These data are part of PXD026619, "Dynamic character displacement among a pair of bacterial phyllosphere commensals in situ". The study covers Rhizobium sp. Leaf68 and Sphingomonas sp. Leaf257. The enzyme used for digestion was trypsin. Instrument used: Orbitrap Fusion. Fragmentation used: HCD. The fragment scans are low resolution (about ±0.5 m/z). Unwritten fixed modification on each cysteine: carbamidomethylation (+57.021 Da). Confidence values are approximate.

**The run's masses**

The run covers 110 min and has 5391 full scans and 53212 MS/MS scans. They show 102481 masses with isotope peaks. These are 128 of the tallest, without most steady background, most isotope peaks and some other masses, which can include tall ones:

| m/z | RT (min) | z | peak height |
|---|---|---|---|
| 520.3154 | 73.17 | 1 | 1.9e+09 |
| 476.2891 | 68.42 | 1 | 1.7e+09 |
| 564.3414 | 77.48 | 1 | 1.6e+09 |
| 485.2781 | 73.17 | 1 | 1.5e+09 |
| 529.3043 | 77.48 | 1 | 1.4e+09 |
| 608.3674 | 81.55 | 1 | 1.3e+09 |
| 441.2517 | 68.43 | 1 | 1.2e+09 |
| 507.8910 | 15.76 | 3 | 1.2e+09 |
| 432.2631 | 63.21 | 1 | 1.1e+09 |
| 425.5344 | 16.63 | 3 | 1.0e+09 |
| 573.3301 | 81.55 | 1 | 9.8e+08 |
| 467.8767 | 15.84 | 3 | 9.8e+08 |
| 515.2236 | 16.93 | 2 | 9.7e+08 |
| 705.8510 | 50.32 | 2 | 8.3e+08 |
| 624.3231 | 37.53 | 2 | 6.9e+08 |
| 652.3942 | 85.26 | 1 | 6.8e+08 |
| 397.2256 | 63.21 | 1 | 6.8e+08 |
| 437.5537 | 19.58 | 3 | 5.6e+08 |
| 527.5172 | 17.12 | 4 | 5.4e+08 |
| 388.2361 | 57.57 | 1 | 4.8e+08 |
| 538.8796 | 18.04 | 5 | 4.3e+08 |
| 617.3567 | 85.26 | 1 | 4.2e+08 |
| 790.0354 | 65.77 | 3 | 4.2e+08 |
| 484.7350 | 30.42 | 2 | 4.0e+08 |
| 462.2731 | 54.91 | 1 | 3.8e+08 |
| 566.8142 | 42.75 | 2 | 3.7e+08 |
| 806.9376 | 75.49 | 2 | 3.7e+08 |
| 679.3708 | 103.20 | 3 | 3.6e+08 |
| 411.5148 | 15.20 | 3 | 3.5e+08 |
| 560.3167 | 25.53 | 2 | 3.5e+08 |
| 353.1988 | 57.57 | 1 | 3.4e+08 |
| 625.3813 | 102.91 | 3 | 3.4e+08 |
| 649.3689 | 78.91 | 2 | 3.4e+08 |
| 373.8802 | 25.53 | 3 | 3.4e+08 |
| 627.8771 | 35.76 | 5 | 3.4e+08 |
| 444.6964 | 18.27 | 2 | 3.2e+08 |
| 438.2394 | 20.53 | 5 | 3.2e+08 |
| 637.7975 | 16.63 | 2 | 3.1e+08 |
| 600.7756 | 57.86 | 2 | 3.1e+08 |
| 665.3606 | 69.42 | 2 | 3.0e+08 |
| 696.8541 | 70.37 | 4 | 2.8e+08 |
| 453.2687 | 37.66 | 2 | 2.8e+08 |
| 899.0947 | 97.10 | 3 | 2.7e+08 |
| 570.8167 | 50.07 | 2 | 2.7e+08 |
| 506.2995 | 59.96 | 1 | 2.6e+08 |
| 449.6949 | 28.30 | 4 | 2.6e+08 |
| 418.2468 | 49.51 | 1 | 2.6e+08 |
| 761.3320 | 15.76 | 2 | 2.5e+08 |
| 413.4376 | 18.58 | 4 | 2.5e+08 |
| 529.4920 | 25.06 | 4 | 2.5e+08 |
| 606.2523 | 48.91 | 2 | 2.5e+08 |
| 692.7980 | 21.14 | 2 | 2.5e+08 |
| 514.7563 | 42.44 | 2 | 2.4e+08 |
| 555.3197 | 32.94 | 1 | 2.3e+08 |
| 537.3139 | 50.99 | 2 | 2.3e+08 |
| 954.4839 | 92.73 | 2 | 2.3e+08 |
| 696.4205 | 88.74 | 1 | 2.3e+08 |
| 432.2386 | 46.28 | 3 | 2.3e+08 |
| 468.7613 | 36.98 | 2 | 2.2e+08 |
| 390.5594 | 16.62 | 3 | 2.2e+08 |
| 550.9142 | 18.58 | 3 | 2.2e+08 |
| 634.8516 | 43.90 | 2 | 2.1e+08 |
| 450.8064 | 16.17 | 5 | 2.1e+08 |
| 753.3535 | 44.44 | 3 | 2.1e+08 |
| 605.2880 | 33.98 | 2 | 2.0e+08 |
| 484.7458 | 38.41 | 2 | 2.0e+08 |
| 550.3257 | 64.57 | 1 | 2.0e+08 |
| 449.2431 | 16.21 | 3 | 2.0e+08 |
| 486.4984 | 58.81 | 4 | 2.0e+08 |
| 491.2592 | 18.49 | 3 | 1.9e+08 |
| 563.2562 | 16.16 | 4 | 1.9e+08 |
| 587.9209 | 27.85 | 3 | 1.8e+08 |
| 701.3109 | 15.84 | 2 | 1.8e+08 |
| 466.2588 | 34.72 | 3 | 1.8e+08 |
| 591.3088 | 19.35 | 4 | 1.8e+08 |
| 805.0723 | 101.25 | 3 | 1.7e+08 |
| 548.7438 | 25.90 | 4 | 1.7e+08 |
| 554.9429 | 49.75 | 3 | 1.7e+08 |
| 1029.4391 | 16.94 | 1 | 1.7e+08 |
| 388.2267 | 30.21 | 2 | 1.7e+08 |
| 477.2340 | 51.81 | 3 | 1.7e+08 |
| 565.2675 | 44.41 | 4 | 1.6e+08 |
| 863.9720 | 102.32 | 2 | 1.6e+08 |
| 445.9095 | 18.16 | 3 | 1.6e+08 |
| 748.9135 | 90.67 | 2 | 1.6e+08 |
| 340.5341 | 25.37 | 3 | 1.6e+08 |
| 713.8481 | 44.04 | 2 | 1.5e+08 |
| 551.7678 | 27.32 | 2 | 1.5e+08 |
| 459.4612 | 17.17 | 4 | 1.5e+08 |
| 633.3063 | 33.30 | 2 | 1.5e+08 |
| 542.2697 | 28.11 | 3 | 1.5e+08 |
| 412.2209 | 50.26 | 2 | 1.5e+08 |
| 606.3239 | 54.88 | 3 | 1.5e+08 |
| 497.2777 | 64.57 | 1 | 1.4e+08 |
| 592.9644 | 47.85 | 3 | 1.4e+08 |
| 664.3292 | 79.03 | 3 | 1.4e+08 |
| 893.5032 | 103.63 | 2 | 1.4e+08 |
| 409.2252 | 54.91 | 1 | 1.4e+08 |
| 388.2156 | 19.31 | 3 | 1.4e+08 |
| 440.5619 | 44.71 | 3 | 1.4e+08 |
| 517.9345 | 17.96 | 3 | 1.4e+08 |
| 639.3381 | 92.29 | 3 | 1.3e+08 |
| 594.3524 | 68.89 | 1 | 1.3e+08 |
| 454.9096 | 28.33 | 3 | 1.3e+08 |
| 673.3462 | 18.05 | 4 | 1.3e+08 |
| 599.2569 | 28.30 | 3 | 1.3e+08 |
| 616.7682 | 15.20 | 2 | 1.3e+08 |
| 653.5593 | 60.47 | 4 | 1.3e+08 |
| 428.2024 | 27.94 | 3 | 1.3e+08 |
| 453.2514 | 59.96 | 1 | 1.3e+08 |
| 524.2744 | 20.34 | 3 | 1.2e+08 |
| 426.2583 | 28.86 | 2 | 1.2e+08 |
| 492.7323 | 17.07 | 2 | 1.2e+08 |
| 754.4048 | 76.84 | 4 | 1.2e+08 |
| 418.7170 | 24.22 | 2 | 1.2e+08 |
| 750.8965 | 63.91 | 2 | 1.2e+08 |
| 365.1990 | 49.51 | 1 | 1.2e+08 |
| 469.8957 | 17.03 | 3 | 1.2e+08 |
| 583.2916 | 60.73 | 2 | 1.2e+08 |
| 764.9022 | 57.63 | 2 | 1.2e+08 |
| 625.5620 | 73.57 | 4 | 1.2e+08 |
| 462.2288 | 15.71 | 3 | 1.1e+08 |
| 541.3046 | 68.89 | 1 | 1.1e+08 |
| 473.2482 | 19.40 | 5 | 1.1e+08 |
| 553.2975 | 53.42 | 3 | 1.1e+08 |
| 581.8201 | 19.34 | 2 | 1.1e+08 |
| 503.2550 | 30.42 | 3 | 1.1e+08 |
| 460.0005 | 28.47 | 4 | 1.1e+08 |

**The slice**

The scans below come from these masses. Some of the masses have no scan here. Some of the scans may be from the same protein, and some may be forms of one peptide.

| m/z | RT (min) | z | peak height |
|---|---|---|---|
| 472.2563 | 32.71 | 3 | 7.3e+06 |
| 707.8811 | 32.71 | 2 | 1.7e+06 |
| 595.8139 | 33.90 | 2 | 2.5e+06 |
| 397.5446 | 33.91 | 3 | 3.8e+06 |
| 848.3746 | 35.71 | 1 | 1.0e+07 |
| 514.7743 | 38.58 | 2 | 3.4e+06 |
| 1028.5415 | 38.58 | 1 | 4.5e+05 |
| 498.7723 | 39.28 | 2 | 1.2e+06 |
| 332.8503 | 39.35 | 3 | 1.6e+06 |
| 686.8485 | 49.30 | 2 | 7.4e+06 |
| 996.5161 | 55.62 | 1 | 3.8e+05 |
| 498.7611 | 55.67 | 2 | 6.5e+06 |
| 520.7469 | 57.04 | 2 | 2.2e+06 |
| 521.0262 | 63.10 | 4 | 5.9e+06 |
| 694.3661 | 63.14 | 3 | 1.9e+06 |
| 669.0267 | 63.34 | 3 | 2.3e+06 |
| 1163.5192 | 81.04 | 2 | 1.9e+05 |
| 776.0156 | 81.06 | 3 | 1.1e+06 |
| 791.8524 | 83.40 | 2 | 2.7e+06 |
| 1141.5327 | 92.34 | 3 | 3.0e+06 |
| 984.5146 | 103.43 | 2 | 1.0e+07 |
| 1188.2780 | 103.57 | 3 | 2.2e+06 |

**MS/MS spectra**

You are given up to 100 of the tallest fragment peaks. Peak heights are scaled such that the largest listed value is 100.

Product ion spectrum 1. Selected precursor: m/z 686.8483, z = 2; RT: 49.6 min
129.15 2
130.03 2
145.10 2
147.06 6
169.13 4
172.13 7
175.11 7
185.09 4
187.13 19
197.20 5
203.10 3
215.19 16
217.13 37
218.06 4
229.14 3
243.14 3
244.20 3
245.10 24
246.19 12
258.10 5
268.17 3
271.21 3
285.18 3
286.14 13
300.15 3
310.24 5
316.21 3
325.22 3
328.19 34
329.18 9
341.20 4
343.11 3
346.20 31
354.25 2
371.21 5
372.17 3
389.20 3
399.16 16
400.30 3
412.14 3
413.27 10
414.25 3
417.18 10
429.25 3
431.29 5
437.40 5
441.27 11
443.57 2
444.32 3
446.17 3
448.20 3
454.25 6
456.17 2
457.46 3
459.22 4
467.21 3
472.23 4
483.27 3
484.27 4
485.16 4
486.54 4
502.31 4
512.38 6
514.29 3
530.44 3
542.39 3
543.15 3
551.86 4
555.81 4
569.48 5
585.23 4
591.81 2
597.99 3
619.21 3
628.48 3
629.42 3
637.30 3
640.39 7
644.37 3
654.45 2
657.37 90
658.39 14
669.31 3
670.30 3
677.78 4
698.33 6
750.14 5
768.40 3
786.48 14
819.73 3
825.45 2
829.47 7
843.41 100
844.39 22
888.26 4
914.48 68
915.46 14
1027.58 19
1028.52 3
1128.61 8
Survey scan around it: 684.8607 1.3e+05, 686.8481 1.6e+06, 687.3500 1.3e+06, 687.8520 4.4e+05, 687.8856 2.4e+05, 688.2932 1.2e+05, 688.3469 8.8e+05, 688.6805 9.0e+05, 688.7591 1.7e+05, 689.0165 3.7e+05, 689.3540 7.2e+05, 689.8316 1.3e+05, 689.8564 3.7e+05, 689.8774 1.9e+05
Peaks accounted for: y1 at 175.11, y2 at 246.19, y4 at 446.17, y6 at 657.37, y7 at 786.48, y8 at 843.41, y9 at 914.48, y10 at 1027.58, y11 at 1128.61, b2 at 245.10, b3 at 346.20, b4 at 459.22, b5 at 530.44, y2-17 at 229.14, y4-17 at 429.25, y7-18 at 768.40, y8-18 at 825.45, y8-18^2 at 413.27, b3-18 at 328.19, b4-18 at 441.27, b5-18 at 512.38, b7-18 at 698.33, a2 at 217.13, a4 at 431.29, a5 at 502.31, y6 13C at 658.39, y8 13C at 844.39, y9 13C at 915.46, y10 13C at 1028.52
Leading candidate: MLTLAGEPNAEAR, probability 99%

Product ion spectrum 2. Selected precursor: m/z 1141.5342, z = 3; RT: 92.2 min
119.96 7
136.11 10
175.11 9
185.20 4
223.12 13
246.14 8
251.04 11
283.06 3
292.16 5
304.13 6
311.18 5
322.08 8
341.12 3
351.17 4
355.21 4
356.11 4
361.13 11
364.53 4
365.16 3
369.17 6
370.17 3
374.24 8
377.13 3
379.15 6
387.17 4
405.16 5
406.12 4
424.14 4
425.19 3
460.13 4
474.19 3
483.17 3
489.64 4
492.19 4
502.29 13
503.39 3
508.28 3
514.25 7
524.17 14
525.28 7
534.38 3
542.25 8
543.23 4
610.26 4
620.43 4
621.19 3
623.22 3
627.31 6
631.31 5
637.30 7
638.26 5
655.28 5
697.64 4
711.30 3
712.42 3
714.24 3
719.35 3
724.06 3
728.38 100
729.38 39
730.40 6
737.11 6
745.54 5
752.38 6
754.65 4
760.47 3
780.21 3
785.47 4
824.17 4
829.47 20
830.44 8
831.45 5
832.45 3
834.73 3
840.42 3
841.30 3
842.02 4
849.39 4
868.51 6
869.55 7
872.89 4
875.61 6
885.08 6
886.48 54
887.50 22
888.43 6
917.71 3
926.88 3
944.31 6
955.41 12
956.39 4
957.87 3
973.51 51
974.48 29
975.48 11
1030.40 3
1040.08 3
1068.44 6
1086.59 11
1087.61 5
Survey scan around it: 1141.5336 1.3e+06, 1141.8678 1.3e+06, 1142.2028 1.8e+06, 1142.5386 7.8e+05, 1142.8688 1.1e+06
Peaks accounted for: y1 at 175.11, y2 at 246.14, y3 at 374.24, y4 at 502.29, y5 at 631.31, y6 at 728.38, y7 at 829.47, y8 at 886.48, y9 at 973.51, y10 at 1086.59, b2 at 251.04, b3 at 322.08, b4 at 379.15, b5 at 542.25, b6 at 655.28, b3-18 at 304.13, b4-18 at 361.13, b5-18 at 524.17, b6-18 at 637.30, a2 at 223.12, y9-18 or y26-18^3 at 955.41, immonium Y at 136.11, y4 13C at 503.39, b5-18 13C at 525.28, b5 13C at 543.23, y6 13C at 729.38, y7 13C at 830.44, y8 13C at 887.50, y9 13C at 974.48, y10 13C at 1087.61
Leading candidate: SYAGYLSSDFDKTNFAFYGTTLSGTPEQQAR, probability 99%

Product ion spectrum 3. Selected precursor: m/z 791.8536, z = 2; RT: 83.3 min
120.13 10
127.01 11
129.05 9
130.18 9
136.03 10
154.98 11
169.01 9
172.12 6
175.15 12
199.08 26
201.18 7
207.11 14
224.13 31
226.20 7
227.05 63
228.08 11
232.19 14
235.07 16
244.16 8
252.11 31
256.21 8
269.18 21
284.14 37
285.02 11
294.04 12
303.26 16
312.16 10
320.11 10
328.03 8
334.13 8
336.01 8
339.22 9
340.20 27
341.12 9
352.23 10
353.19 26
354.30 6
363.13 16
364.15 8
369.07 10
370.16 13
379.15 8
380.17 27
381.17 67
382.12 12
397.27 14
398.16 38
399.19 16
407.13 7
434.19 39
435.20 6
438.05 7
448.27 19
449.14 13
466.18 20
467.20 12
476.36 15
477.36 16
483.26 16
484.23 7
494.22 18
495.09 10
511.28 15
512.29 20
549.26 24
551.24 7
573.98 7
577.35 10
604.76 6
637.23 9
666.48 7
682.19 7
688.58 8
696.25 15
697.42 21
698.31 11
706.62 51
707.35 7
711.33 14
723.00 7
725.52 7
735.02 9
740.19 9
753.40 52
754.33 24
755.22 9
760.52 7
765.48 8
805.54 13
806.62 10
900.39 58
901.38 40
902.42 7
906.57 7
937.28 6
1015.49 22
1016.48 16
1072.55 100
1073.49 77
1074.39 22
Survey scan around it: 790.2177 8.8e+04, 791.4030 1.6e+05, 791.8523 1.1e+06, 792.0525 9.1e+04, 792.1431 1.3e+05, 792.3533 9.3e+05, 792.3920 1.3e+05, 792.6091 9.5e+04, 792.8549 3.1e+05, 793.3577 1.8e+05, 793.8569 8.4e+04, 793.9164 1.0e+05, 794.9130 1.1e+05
Peaks accounted for: y1 at 175.15, y2 at 232.19, y3 at 303.26, y4 at 434.19, y5 at 549.26, y6 at 696.25, y7 at 753.40, y8 at 900.39, y9 at 1015.49, y10 at 1072.55, y13^2 at 706.62, y14^2 at 735.02, b2 at 172.12, b3 at 269.18, b4 at 398.16, b5 at 511.28, b2-17 at 154.98, b3-17 at 252.11, b4-18 at 380.17, b4-17 at 381.17, b5-17 at 494.22, b6-17 at 551.24, a4 at 370.16, a5 at 483.26, immonium F at 120.13, b4-17 13C at 382.12, y4 13C at 435.20, y7 13C at 754.33, y8 13C at 901.38, y10 13C at 1073.49
Leading candidate: NGPEIGDFGFDMAGR, probability 99%

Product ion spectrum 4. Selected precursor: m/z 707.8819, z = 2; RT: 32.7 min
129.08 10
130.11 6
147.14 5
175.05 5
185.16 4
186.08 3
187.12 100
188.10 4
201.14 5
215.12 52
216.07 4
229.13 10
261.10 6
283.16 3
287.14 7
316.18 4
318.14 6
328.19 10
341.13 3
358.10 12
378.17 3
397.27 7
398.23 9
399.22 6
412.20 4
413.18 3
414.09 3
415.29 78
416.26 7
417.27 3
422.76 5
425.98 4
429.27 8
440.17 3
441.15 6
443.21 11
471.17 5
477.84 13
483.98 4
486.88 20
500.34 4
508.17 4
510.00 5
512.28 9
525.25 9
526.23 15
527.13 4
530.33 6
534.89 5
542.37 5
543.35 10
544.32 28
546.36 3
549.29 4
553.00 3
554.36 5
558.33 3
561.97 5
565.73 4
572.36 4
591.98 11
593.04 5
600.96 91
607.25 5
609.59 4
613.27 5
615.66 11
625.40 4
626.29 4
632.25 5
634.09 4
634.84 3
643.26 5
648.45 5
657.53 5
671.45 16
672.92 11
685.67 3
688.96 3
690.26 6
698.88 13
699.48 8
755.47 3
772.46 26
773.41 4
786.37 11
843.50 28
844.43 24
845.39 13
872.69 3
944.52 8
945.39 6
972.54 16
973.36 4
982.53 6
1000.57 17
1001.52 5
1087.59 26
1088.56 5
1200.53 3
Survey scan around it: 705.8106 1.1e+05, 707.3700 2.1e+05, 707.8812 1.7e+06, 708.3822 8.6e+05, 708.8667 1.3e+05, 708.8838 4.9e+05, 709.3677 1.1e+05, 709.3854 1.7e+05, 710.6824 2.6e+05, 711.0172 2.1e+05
Peaks accounted for: y1 at 147.14, y2 at 261.10, y3 at 318.14, y4 at 415.29, y5 at 543.35, y6 at 671.45, y7 at 772.46, y8 at 843.50, y9 at 972.54, y9^2 at 486.88, y10 at 1087.59, y11^2 at 600.96, b2 at 215.12, b3 at 328.19, b4 at 443.21, b5 at 572.36, b6 at 643.26, b9 at 1000.57, y1-18 at 129.08, y4-18 at 397.27, y4-17 at 398.23, y5-18 at 525.25, y5-17 at 526.23, y7-17 at 755.47, y9-18^2 at 477.84, y11-18^2 at 591.98, b5-18 at 554.36, b6-18 at 625.40, b9-18 at 982.53, a2 at 187.12, a5 or y10^2 at 544.32, parent-18^2 at 698.88, y4 13C at 416.26, y5-17 13C at 527.13, y7 13C at 773.41, y9 13C at 973.36, b9 13C at 1001.52, y10 13C at 1088.56
Leading candidate: TILDEATKQPGNK, probability 99%

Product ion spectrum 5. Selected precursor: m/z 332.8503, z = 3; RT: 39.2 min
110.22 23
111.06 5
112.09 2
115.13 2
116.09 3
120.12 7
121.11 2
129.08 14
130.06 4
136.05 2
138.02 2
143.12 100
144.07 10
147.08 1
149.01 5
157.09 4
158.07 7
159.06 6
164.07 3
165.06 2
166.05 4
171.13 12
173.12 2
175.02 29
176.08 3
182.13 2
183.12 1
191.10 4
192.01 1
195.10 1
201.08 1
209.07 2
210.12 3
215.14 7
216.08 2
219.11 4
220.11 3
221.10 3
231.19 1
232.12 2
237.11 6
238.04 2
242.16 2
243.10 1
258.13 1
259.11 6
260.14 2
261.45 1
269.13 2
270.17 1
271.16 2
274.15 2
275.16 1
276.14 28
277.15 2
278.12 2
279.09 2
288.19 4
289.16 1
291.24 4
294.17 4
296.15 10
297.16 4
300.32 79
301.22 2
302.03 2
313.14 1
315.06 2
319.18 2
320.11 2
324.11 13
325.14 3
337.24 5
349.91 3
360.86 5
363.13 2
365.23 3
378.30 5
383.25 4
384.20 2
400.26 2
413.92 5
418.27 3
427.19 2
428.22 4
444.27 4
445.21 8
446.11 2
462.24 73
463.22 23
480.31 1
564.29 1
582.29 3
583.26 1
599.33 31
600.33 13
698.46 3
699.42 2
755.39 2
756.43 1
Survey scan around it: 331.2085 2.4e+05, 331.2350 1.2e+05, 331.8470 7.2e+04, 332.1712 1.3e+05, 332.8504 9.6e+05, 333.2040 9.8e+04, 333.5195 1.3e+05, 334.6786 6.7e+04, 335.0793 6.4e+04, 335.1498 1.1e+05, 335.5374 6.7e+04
Peaks accounted for: y1 at 175.02, y2 at 276.14, y3 at 462.24, y4 at 599.33, y4^2 at 300.32, y5 at 698.46, y6 at 755.39, y6^2 at 378.30, b2 at 171.13, y1-18 at 157.09, y1-17 at 158.07, y3-18 at 444.27, y3-17 at 445.21, a2 at 143.12, immonium H at 110.22, y3-17 13C at 446.11, y3 13C at 463.22, y4 13C at 600.33
Leading candidate: GLAGVHWTR, probability 99%

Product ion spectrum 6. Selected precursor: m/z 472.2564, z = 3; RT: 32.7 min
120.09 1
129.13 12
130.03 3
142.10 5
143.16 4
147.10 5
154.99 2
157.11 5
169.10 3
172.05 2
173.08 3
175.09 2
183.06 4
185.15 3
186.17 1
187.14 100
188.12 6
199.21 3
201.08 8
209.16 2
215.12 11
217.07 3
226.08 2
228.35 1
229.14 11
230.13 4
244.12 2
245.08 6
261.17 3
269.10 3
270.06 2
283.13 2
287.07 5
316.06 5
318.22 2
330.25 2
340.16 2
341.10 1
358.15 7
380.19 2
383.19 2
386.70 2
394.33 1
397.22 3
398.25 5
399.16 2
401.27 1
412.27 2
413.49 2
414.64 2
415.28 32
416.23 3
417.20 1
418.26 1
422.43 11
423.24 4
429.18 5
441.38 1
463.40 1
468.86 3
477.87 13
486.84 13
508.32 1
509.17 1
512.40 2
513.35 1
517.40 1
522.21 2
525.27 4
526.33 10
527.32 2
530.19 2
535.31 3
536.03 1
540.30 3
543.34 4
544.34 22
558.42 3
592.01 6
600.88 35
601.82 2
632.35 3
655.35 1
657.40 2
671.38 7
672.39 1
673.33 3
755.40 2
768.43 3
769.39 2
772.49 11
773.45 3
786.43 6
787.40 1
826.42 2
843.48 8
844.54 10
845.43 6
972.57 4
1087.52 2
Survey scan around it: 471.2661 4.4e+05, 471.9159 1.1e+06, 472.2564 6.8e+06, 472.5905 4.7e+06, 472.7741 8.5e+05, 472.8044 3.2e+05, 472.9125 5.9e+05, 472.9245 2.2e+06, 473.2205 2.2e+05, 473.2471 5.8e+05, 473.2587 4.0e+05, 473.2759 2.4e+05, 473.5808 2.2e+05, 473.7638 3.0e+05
The same neutral mass as scan 4, in a different charge state and at about the same time. Recurring here: that scan's y5, y6, y7, y8, y9, y9^2, y10 and y11^2.
Peaks accounted for: y1 at 147.10, y2 at 261.17, y4 at 415.28, y5 at 543.34, y6 at 671.38, y7 at 772.49, y7^2 at 386.70, y8 at 843.48, y8^2 at 422.43, y9 at 972.57, y9^2 at 486.84, y10 at 1087.52, y11^2 at 600.88, y12^2 at 657.40, b2 at 215.12, y1-18 at 129.13, y4-18 at 397.22, y4-17 at 398.25, y5-18 at 525.27, y5-17 at 526.33, y8-17 at 826.42, y9-18^2 at 477.87, a2 at 187.14, y10^2 or a5 at 544.34, y4-17 13C at 399.16, y4 13C at 416.23, y5-17 13C at 527.32, y6 13C at 672.39, y7 13C at 773.45
Leading candidate: TILDEATKQPGNK, probability 99%

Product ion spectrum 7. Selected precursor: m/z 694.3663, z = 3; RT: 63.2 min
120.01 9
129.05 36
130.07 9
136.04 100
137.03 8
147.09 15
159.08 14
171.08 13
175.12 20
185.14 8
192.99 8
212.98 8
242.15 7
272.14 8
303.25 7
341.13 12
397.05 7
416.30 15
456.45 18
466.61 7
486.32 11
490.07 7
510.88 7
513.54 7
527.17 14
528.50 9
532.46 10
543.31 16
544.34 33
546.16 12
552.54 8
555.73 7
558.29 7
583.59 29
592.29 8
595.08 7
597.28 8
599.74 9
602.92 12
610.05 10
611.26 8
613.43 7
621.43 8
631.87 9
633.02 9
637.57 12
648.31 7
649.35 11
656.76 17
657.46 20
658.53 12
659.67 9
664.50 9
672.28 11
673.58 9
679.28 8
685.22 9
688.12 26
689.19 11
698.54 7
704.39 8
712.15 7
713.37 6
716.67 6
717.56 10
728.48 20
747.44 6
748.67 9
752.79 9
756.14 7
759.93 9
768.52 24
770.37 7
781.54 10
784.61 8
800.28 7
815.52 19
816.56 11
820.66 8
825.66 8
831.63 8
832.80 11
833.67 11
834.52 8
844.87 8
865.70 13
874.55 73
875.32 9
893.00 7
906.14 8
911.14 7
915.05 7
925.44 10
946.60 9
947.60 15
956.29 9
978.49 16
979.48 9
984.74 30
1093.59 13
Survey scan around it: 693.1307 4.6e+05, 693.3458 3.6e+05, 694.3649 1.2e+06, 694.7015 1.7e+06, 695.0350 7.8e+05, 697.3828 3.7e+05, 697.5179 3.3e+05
Peaks accounted for: y1 at 175.12, y2 at 303.25, y3 at 416.30, y4 at 544.34, y5 at 657.46, y6 at 728.48, y7 at 815.52, y8 at 978.49, y8^2 at 490.07, y9 at 1093.59, y12^2 at 768.52, y14^2 at 874.55, y15^2 at 956.29, y16^2 at 984.74, b2 at 171.08, b9^2 at 552.54, immonium Y at 136.04, immonium W at 159.08, y7 13C at 816.56, y8 13C at 979.48
Leading candidate: IGYPDKWKDYSALQIQR, probability 99%

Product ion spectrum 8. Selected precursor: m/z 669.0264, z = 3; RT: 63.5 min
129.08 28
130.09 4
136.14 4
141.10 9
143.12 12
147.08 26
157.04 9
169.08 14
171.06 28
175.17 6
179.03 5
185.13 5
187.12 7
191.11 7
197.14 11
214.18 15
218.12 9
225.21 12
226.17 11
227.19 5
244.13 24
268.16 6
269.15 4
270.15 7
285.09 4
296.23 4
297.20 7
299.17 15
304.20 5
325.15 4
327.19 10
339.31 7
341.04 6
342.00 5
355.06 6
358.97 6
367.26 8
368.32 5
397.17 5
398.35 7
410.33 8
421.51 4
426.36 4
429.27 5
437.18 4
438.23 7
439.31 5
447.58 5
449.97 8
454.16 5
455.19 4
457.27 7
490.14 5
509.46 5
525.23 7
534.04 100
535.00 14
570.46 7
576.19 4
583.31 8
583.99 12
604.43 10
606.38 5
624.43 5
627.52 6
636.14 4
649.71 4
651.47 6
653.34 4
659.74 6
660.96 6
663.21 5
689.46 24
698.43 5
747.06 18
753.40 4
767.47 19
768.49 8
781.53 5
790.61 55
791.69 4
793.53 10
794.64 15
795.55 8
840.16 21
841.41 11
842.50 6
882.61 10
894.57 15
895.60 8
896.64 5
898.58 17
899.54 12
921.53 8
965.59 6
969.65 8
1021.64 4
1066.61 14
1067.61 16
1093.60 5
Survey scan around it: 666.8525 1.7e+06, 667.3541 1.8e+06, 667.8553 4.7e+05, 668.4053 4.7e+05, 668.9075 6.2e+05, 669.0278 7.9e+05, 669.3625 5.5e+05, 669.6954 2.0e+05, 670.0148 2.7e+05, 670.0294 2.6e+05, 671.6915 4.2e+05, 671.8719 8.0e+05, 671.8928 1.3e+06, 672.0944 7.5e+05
Peaks accounted for: y1 at 147.08, y2 at 218.12, y7 at 793.53, y9 at 1021.64, y11^2 at 604.43, y12^2 at 660.96, y13^2 at 689.46, y14^2 at 747.06, y15^2 at 790.61, y16^2 at 840.16, b2 at 157.04, b3 at 214.18, b4 at 327.19, b5 at 426.36, b18^2 at 894.57, a2 or y1-18 at 129.08, y3-18 or a4 at 299.17, immonium Y at 136.14
Leading candidate: GVGLVSN(+0.98)GLGEEVGKQYVAK, probability 95%

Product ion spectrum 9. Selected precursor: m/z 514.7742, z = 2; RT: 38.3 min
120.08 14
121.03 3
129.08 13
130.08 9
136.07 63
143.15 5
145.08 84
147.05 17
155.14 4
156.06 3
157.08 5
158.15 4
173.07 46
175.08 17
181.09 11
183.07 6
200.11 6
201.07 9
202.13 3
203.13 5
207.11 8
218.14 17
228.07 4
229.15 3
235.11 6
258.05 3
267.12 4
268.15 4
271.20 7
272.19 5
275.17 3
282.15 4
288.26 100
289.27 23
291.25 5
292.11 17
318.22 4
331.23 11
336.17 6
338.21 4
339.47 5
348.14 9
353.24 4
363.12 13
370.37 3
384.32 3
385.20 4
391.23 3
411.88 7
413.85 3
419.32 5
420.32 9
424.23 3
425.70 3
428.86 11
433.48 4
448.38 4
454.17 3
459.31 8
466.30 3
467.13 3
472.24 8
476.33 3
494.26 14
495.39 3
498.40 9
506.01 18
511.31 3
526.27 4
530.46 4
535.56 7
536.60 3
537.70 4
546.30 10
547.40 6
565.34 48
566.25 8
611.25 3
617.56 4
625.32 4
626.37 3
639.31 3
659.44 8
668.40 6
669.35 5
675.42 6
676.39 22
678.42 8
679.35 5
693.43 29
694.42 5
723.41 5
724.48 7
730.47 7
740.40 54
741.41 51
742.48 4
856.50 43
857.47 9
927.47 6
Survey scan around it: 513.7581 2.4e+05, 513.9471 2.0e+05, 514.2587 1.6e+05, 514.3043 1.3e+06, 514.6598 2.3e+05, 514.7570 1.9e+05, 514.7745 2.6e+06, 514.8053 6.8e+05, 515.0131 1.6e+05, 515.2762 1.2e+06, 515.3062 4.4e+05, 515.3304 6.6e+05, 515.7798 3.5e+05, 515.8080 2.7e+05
Peaks accounted for: y1 at 147.05, y2 at 218.14, y3 at 331.23, y4 at 494.26, y5 at 565.34, y6 at 693.43, y7 at 856.50, y7^2 at 428.86, y8 at 927.47, b2 at 173.07, b3 at 336.17, y1-18 at 129.08, y2-18 at 200.11, y2-17 at 201.07, y6-17 at 676.39, b2-18 at 155.14, b3-18 at 318.22, a2 at 145.08, parent-18^2 at 506.01, immonium Y at 136.07, y4 13C at 495.39, y5 13C at 566.25, y6 13C at 694.42, y7 13C at 857.47
Leading candidate: TAYQAYLAK, probability 99%

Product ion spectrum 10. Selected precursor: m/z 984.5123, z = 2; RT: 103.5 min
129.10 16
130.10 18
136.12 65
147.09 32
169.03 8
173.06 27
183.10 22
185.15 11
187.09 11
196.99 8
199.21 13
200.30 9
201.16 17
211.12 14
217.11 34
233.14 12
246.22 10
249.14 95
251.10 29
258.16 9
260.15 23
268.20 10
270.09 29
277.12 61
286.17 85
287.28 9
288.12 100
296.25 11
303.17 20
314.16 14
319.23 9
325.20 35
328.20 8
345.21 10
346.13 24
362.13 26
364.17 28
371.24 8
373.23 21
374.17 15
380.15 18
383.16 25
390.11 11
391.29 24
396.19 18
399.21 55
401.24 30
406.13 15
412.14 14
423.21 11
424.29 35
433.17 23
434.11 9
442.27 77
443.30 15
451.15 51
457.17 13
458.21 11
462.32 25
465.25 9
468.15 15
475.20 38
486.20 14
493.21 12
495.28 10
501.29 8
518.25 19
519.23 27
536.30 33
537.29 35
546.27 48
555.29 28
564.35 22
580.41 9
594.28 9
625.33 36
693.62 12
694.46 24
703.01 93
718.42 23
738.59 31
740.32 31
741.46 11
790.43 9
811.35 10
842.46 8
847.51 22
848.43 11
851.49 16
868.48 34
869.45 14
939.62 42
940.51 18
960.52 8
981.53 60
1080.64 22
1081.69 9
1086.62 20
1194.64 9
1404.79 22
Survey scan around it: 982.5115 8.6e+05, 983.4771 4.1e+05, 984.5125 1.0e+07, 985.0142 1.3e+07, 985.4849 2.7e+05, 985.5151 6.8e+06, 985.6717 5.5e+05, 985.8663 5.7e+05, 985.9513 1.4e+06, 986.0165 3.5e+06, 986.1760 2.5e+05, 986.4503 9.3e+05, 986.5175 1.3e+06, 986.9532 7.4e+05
Peaks accounted for: y1 at 147.09, y2 at 260.15, y3 at 391.29, y4 at 462.32, y5 at 625.33, y6 at 740.32, y7 at 868.48, y8 at 981.53, y9 at 1080.64, y10 at 1194.64, y12 at 1404.79, y12^2 at 703.01, y13^2 at 738.59, b2 at 277.12, b3 at 364.17, b4 at 493.21, b5 at 564.35, y1-18 at 129.10, y1-17 at 130.10, y3-18 at 373.23, b3-18 at 346.13, b4-18 at 475.20, b5-18 at 546.27, a2 at 249.14, a4 at 465.25, a5 at 536.30, immonium Y at 136.12, y6 13C at 741.46, y7 13C at 869.45, y9 13C at 1081.69
Leading candidate: LYSEAPLNVLQDYAMLK, probability 99%

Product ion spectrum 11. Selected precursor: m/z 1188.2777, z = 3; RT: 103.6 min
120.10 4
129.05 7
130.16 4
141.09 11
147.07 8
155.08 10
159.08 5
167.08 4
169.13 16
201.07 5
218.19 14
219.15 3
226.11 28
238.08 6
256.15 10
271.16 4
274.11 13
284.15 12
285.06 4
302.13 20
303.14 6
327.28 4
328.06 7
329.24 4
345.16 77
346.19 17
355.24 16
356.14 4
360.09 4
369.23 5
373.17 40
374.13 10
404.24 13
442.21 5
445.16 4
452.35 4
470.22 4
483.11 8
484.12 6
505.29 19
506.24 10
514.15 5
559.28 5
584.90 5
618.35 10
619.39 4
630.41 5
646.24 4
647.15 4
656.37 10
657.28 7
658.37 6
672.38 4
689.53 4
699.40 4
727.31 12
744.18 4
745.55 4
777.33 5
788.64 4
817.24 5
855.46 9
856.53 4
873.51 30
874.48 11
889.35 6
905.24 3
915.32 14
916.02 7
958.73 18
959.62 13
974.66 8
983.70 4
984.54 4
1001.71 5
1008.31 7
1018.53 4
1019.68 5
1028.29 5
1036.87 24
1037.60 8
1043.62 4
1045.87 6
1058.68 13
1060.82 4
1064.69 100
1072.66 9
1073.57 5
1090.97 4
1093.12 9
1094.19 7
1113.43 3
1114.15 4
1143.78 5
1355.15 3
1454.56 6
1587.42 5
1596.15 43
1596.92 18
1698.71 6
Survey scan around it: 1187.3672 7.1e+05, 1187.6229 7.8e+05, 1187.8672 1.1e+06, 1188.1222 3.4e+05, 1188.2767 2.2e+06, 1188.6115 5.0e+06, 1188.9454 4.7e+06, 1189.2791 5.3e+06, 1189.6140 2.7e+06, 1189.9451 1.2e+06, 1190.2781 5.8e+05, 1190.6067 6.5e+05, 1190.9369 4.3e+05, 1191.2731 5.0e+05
Peaks accounted for: y1 at 147.07, y2 at 218.19, y4 at 404.24, y5 at 505.29, y6 at 618.35, y7 at 689.53, y9 at 873.51, y11 at 1072.66, y18^2 at 915.32, y19^2 at 958.73, y20^2 at 1008.31, y21^2 at 1036.87, y22^2 at 1093.12, y23^2 at 1143.78, y30^2 at 1596.15, y30^3 at 1064.69, b2 at 169.13, b3 at 226.11, b4 at 373.17, b5 at 470.22, b6 at 656.37, b7 at 727.31, b8 at 855.46, b9 at 1018.53, b18^2 at 974.66, b20^2 at 1058.68, b4-18 at 355.24, b5-18 at 452.35, a2 at 141.09, a7 at 699.40, y7^2 or a4 at 345.16, immonium F at 120.10, immonium W at 159.08, b4-18 13C at 356.14, b4 13C at 374.13, y6 13C at 619.39, y9 13C at 874.48, y11 13C at 1073.57
Leading candidate: APGFPWAQYMQTLGVSGRPAYLVAQPSAITGEAK, probability 99%

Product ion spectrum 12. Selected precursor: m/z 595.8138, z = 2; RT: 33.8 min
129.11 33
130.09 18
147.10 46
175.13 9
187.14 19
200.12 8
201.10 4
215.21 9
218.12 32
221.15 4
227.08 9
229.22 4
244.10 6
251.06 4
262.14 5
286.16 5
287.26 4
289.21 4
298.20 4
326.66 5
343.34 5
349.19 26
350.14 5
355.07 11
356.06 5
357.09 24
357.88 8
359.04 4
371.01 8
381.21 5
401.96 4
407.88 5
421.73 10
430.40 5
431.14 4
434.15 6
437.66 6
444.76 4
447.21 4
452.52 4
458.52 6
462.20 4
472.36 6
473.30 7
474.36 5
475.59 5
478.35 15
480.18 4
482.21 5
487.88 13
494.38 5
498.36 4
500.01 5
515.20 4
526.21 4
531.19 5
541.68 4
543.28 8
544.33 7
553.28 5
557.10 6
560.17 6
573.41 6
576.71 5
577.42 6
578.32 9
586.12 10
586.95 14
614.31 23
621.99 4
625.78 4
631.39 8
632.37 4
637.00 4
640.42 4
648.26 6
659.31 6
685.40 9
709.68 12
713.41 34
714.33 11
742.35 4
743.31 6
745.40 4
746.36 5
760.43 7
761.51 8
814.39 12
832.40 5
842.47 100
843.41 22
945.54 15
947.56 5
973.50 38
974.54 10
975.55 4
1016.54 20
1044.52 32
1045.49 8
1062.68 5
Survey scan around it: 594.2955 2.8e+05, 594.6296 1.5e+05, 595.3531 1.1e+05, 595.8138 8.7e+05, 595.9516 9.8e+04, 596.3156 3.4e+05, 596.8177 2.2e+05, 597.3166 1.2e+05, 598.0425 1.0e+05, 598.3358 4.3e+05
Peaks accounted for: y1 at 147.10, y2 at 218.12, y3 at 349.19, y4 at 478.35, y6 at 648.26, y7 at 761.51, y8 at 832.40, y9 at 947.56, b2 at 244.10, b5 at 543.28, b6 at 614.31, b7 at 713.41, b8 at 842.47, b8^2 at 421.73, b9 at 973.50, b10 at 1044.52, y1-18 at 129.11, y2-18 at 200.12, y6-17 at 631.39, b2-17 at 227.08, b5-17 at 526.21, a7 at 685.40, a10 at 1016.54, y8-18 or a8 at 814.39, parent-18^2 at 586.95, y3 13C at 350.14, y6-17 13C at 632.37, b7 13C at 714.33, b8 13C at 843.41, b9 13C at 974.54, b10 13C at 1045.49
Leading candidate: SRDALAVEMAK, probability 99%

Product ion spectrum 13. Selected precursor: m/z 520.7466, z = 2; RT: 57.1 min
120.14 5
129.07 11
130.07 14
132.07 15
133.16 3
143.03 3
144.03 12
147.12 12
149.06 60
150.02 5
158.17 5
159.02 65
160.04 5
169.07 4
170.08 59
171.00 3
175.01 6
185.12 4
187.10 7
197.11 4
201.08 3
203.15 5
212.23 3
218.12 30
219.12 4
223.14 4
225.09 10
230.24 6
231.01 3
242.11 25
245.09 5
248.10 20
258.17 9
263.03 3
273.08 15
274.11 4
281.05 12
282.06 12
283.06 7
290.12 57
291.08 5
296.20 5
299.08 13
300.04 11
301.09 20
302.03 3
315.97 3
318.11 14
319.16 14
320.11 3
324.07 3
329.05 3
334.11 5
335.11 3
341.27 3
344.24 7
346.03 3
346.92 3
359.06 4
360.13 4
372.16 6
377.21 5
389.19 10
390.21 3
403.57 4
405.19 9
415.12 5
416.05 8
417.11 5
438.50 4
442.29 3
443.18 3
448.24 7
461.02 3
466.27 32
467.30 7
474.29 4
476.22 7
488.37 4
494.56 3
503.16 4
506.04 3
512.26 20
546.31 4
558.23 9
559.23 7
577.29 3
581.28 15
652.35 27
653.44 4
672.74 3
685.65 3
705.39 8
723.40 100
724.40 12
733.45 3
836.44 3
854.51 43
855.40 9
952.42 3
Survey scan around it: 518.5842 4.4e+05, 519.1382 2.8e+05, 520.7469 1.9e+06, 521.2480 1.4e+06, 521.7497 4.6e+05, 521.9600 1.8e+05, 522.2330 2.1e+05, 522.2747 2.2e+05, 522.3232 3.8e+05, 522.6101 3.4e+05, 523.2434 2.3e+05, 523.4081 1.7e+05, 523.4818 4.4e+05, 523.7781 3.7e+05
Peaks accounted for: y1 at 147.12, y2 at 248.10, y3 at 319.16, y4 at 466.27, y5 at 581.28, y6 at 652.35, y7 at 723.40, y8 at 854.51, b2 at 318.11, b3 at 389.19, y1-18 at 129.07, y1-17 at 130.07, y4-18 at 448.24, y7-18 at 705.39, y8-18 at 836.44, b4-18 at 442.29, a2 at 290.12, immonium F at 120.14, b3 13C at 390.21, y4 13C at 467.30, y6 13C at 653.44, y7 13C at 724.40, y8 13C at 855.40
Leading candidate: WMAADFATK, probability 99%

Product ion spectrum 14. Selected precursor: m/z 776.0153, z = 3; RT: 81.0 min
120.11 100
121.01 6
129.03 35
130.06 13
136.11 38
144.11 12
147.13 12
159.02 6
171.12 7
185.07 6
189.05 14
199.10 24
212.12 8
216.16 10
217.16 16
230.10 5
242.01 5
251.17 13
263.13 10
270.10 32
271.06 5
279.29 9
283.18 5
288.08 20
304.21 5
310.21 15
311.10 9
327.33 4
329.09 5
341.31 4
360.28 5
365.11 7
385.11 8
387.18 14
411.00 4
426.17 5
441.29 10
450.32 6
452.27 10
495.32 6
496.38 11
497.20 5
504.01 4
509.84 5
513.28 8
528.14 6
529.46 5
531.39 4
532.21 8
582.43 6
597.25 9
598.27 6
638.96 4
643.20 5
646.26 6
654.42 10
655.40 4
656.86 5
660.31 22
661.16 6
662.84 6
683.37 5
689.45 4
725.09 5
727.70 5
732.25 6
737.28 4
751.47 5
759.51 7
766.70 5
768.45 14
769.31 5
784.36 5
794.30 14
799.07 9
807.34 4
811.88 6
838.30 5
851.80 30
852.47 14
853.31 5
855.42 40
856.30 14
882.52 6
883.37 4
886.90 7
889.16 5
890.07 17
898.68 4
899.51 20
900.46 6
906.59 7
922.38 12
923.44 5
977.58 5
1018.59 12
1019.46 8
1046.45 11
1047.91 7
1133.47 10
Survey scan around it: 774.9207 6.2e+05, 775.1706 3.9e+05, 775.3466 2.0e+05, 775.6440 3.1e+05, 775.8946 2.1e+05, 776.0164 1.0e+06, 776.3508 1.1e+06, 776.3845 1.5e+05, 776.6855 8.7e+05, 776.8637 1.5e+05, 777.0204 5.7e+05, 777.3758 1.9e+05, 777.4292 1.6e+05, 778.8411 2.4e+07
Peaks accounted for: y1 at 147.13, y2 at 310.21, y3 at 496.38, y5 at 654.42, y6 at 768.45, y7 at 855.42, y8 at 1018.59, y9 at 1133.47, y15^2 at 906.59, b2 at 217.16, b3 at 288.08, b4 at 387.18, b8 at 784.36, b9 at 899.51, b10 at 1046.45, y1-18 at 129.03, b2-18 at 199.10, b3-18 at 270.10, a2 at 189.05, y4 or b11^2 at 597.25, immonium F at 120.11, immonium Y at 136.11, y5 13C at 655.40, y6 13C at 769.31, y7 13C at 856.30, b9 13C at 900.46, y8 13C at 1019.46
Leading candidate: DTAVKPGDDFFDYSNGTWYK, probability 99%

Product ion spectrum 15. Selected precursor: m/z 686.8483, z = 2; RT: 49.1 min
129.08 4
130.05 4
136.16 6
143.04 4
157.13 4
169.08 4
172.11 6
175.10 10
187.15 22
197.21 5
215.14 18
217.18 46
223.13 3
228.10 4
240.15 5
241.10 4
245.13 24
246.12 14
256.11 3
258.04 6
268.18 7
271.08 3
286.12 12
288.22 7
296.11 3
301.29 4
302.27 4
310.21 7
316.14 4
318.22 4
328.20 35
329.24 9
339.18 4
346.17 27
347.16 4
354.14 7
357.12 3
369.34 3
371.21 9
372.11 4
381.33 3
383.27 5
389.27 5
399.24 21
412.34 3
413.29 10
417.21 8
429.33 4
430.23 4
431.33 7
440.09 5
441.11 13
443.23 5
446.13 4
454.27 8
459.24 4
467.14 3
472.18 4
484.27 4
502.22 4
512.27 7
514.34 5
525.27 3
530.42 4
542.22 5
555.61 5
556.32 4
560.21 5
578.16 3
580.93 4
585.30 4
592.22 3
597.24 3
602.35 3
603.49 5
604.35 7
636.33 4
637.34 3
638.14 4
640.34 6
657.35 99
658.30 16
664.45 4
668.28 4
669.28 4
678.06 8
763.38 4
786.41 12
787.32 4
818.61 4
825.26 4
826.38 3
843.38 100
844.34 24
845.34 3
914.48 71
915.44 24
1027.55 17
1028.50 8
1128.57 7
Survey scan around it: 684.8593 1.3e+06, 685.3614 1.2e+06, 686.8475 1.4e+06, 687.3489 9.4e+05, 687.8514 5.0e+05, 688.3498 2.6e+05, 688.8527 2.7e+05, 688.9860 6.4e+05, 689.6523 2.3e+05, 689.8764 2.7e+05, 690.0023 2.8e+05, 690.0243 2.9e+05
The same precursor as scan 1 and at about the same time. The peaks in common include that scan's y1, y2, y6, y7, y8, y9, y10 and y11.
Peaks accounted for: y1 at 175.10, y2 at 246.12, y5 at 560.21, y6 at 657.35, y7 at 786.41, y8 at 843.38, y9 at 914.48, y10 at 1027.55, y11 at 1128.57, b2 at 245.13, b3 at 346.17, b4 at 459.24, b5 at 530.42, y1-18 at 157.13, y5-18 at 542.22, y6-17 at 640.34, y8-18^2 at 413.29, b3-18 at 328.20, b4-18 at 441.11, b5-18 at 512.27, a2 at 217.18, a3 at 318.22, a4 at 431.33, a5 at 502.22, y6 13C at 658.30, y7 13C at 787.32, y8 13C at 844.34, y9 13C at 915.44, y10 13C at 1028.50
Leading candidate: MLTLAGEPNAEAR, probability 99%

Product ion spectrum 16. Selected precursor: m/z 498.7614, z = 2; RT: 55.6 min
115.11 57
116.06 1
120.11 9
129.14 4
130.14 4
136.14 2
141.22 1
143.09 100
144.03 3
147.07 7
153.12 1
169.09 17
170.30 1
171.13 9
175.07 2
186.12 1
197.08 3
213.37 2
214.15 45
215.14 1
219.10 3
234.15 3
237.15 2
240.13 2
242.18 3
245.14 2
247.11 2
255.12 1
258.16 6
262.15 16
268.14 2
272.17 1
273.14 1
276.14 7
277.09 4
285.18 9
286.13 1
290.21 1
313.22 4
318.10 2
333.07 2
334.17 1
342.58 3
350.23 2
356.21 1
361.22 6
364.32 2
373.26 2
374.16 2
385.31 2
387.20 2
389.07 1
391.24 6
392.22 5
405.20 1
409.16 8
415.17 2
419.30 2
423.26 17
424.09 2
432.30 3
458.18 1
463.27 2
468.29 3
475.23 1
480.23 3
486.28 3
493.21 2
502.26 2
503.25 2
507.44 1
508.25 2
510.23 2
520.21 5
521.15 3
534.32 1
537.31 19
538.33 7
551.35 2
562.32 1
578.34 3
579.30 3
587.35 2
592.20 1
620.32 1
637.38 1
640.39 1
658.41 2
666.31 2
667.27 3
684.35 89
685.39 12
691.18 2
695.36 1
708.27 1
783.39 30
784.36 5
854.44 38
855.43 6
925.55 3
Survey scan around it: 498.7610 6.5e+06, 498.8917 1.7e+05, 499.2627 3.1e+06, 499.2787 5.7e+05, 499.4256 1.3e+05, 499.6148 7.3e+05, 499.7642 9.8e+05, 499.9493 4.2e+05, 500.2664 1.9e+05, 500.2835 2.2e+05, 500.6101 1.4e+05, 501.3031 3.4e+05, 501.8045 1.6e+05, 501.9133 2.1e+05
Peaks accounted for: y1 at 147.07, y2 at 276.14, y3 at 423.26, y4 at 537.31, y5 at 684.35, y6 at 783.39, y7 at 854.44, y8 at 925.55, y8^2 at 463.27, b2 at 143.09, b3 at 214.15, b4 at 313.22, y1-18 at 129.14, y2-18 at 258.16, y4-17 at 520.21, y5-17 at 667.27, a2 at 115.11, a4 at 285.18, a5 at 432.30, immonium F at 120.11, y3 13C at 424.09, y4 13C at 538.33, y5 13C at 685.39, y6 13C at 784.36, y7 13C at 855.43
Leading candidate: AAAVFNFEK, probability 99%

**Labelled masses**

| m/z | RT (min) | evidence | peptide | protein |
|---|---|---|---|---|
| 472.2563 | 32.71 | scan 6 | TILDEATKQPGNK | M13 family metallopeptidase (A0ABU5LL62) |
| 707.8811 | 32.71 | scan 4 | TILDEATKQPGNK | M13 family metallopeptidase (A0ABU5LL62) |
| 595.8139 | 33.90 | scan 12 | SRDALAVEMAK | M13 family metallopeptidase (A0ABU5LL62) |
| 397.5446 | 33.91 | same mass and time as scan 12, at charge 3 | SRDALAVEMAK | M13 family metallopeptidase (A0ABU5LL62) |
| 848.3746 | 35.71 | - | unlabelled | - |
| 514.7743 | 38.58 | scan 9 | TAYQAYLAK | M13 family metallopeptidase (A0ABU5LL62) |
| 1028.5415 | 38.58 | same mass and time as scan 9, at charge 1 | TAYQAYLAK | M13 family metallopeptidase (A0ABU5LL62) |
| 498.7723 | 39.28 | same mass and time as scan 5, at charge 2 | GLAGVHWTR | M13 family metallopeptidase (A0ABU5LL62) |
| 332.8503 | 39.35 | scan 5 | GLAGVHWTR | M13 family metallopeptidase (A0ABU5LL62) |
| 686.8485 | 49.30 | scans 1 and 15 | MLTLAGEPNAEAR | M13 family metallopeptidase (A0ABU5LL62) |
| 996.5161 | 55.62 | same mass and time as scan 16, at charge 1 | AAAVFNFEK | M13 family metallopeptidase (A0ABU5LL62) |
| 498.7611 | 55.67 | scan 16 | AAAVFNFEK | M13 family metallopeptidase (A0ABU5LL62) |
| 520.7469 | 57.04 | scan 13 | WMAADFATK | M13 family metallopeptidase (A0ABU5LL62) |
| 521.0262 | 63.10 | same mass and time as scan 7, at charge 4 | IGYPDKWKDYSALQIQR | a variant or close relative of M13 family metallopeptidase (A0ABU5LL62) |
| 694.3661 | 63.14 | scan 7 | IGYPDKWKDYSALQIQR | a variant or close relative of M13 family metallopeptidase (A0ABU5LL62) |
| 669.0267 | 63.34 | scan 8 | GVGLVSN(+0.98)GLGEEVGKQYVAK | M13 family metallopeptidase (A0ABU5LL62) |
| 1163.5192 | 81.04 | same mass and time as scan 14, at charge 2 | DTAVKPGDDFFDYSNGTWYK | M13 family metallopeptidase (A0ABU5LL62) |
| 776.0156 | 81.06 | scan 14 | DTAVKPGDDFFDYSNGTWYK | M13 family metallopeptidase (A0ABU5LL62) |
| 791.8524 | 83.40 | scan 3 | NGPEIGDFGFDMAGR | M13 family metallopeptidase (A0ABU5LL62) |
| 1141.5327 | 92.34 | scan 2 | SYAGYLSSDFDKTNFAFYGTTLSGTPEQQAR | M13 family metallopeptidase (A0ABU5LL62) |
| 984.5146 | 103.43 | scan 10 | LYSEAPLNVLQDYAMLK | M13 family metallopeptidase (A0ABU5LL62) |
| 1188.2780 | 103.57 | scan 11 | APGFPWAQYMQTLGVSGRPAYLVAQPSAITGEAK | M13 family metallopeptidase (A0ABU5LL62) |

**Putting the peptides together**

- Scans 1, 2, 3, 4, 5, 6, 7, 8, 9, 10, 11, 12, 13, 14, 15 and 16: 14 peptides of M13 family metallopeptidase (N4G62_01315, A0ABU5LL62, Sphingomonas sanguinis) or of its close relatives.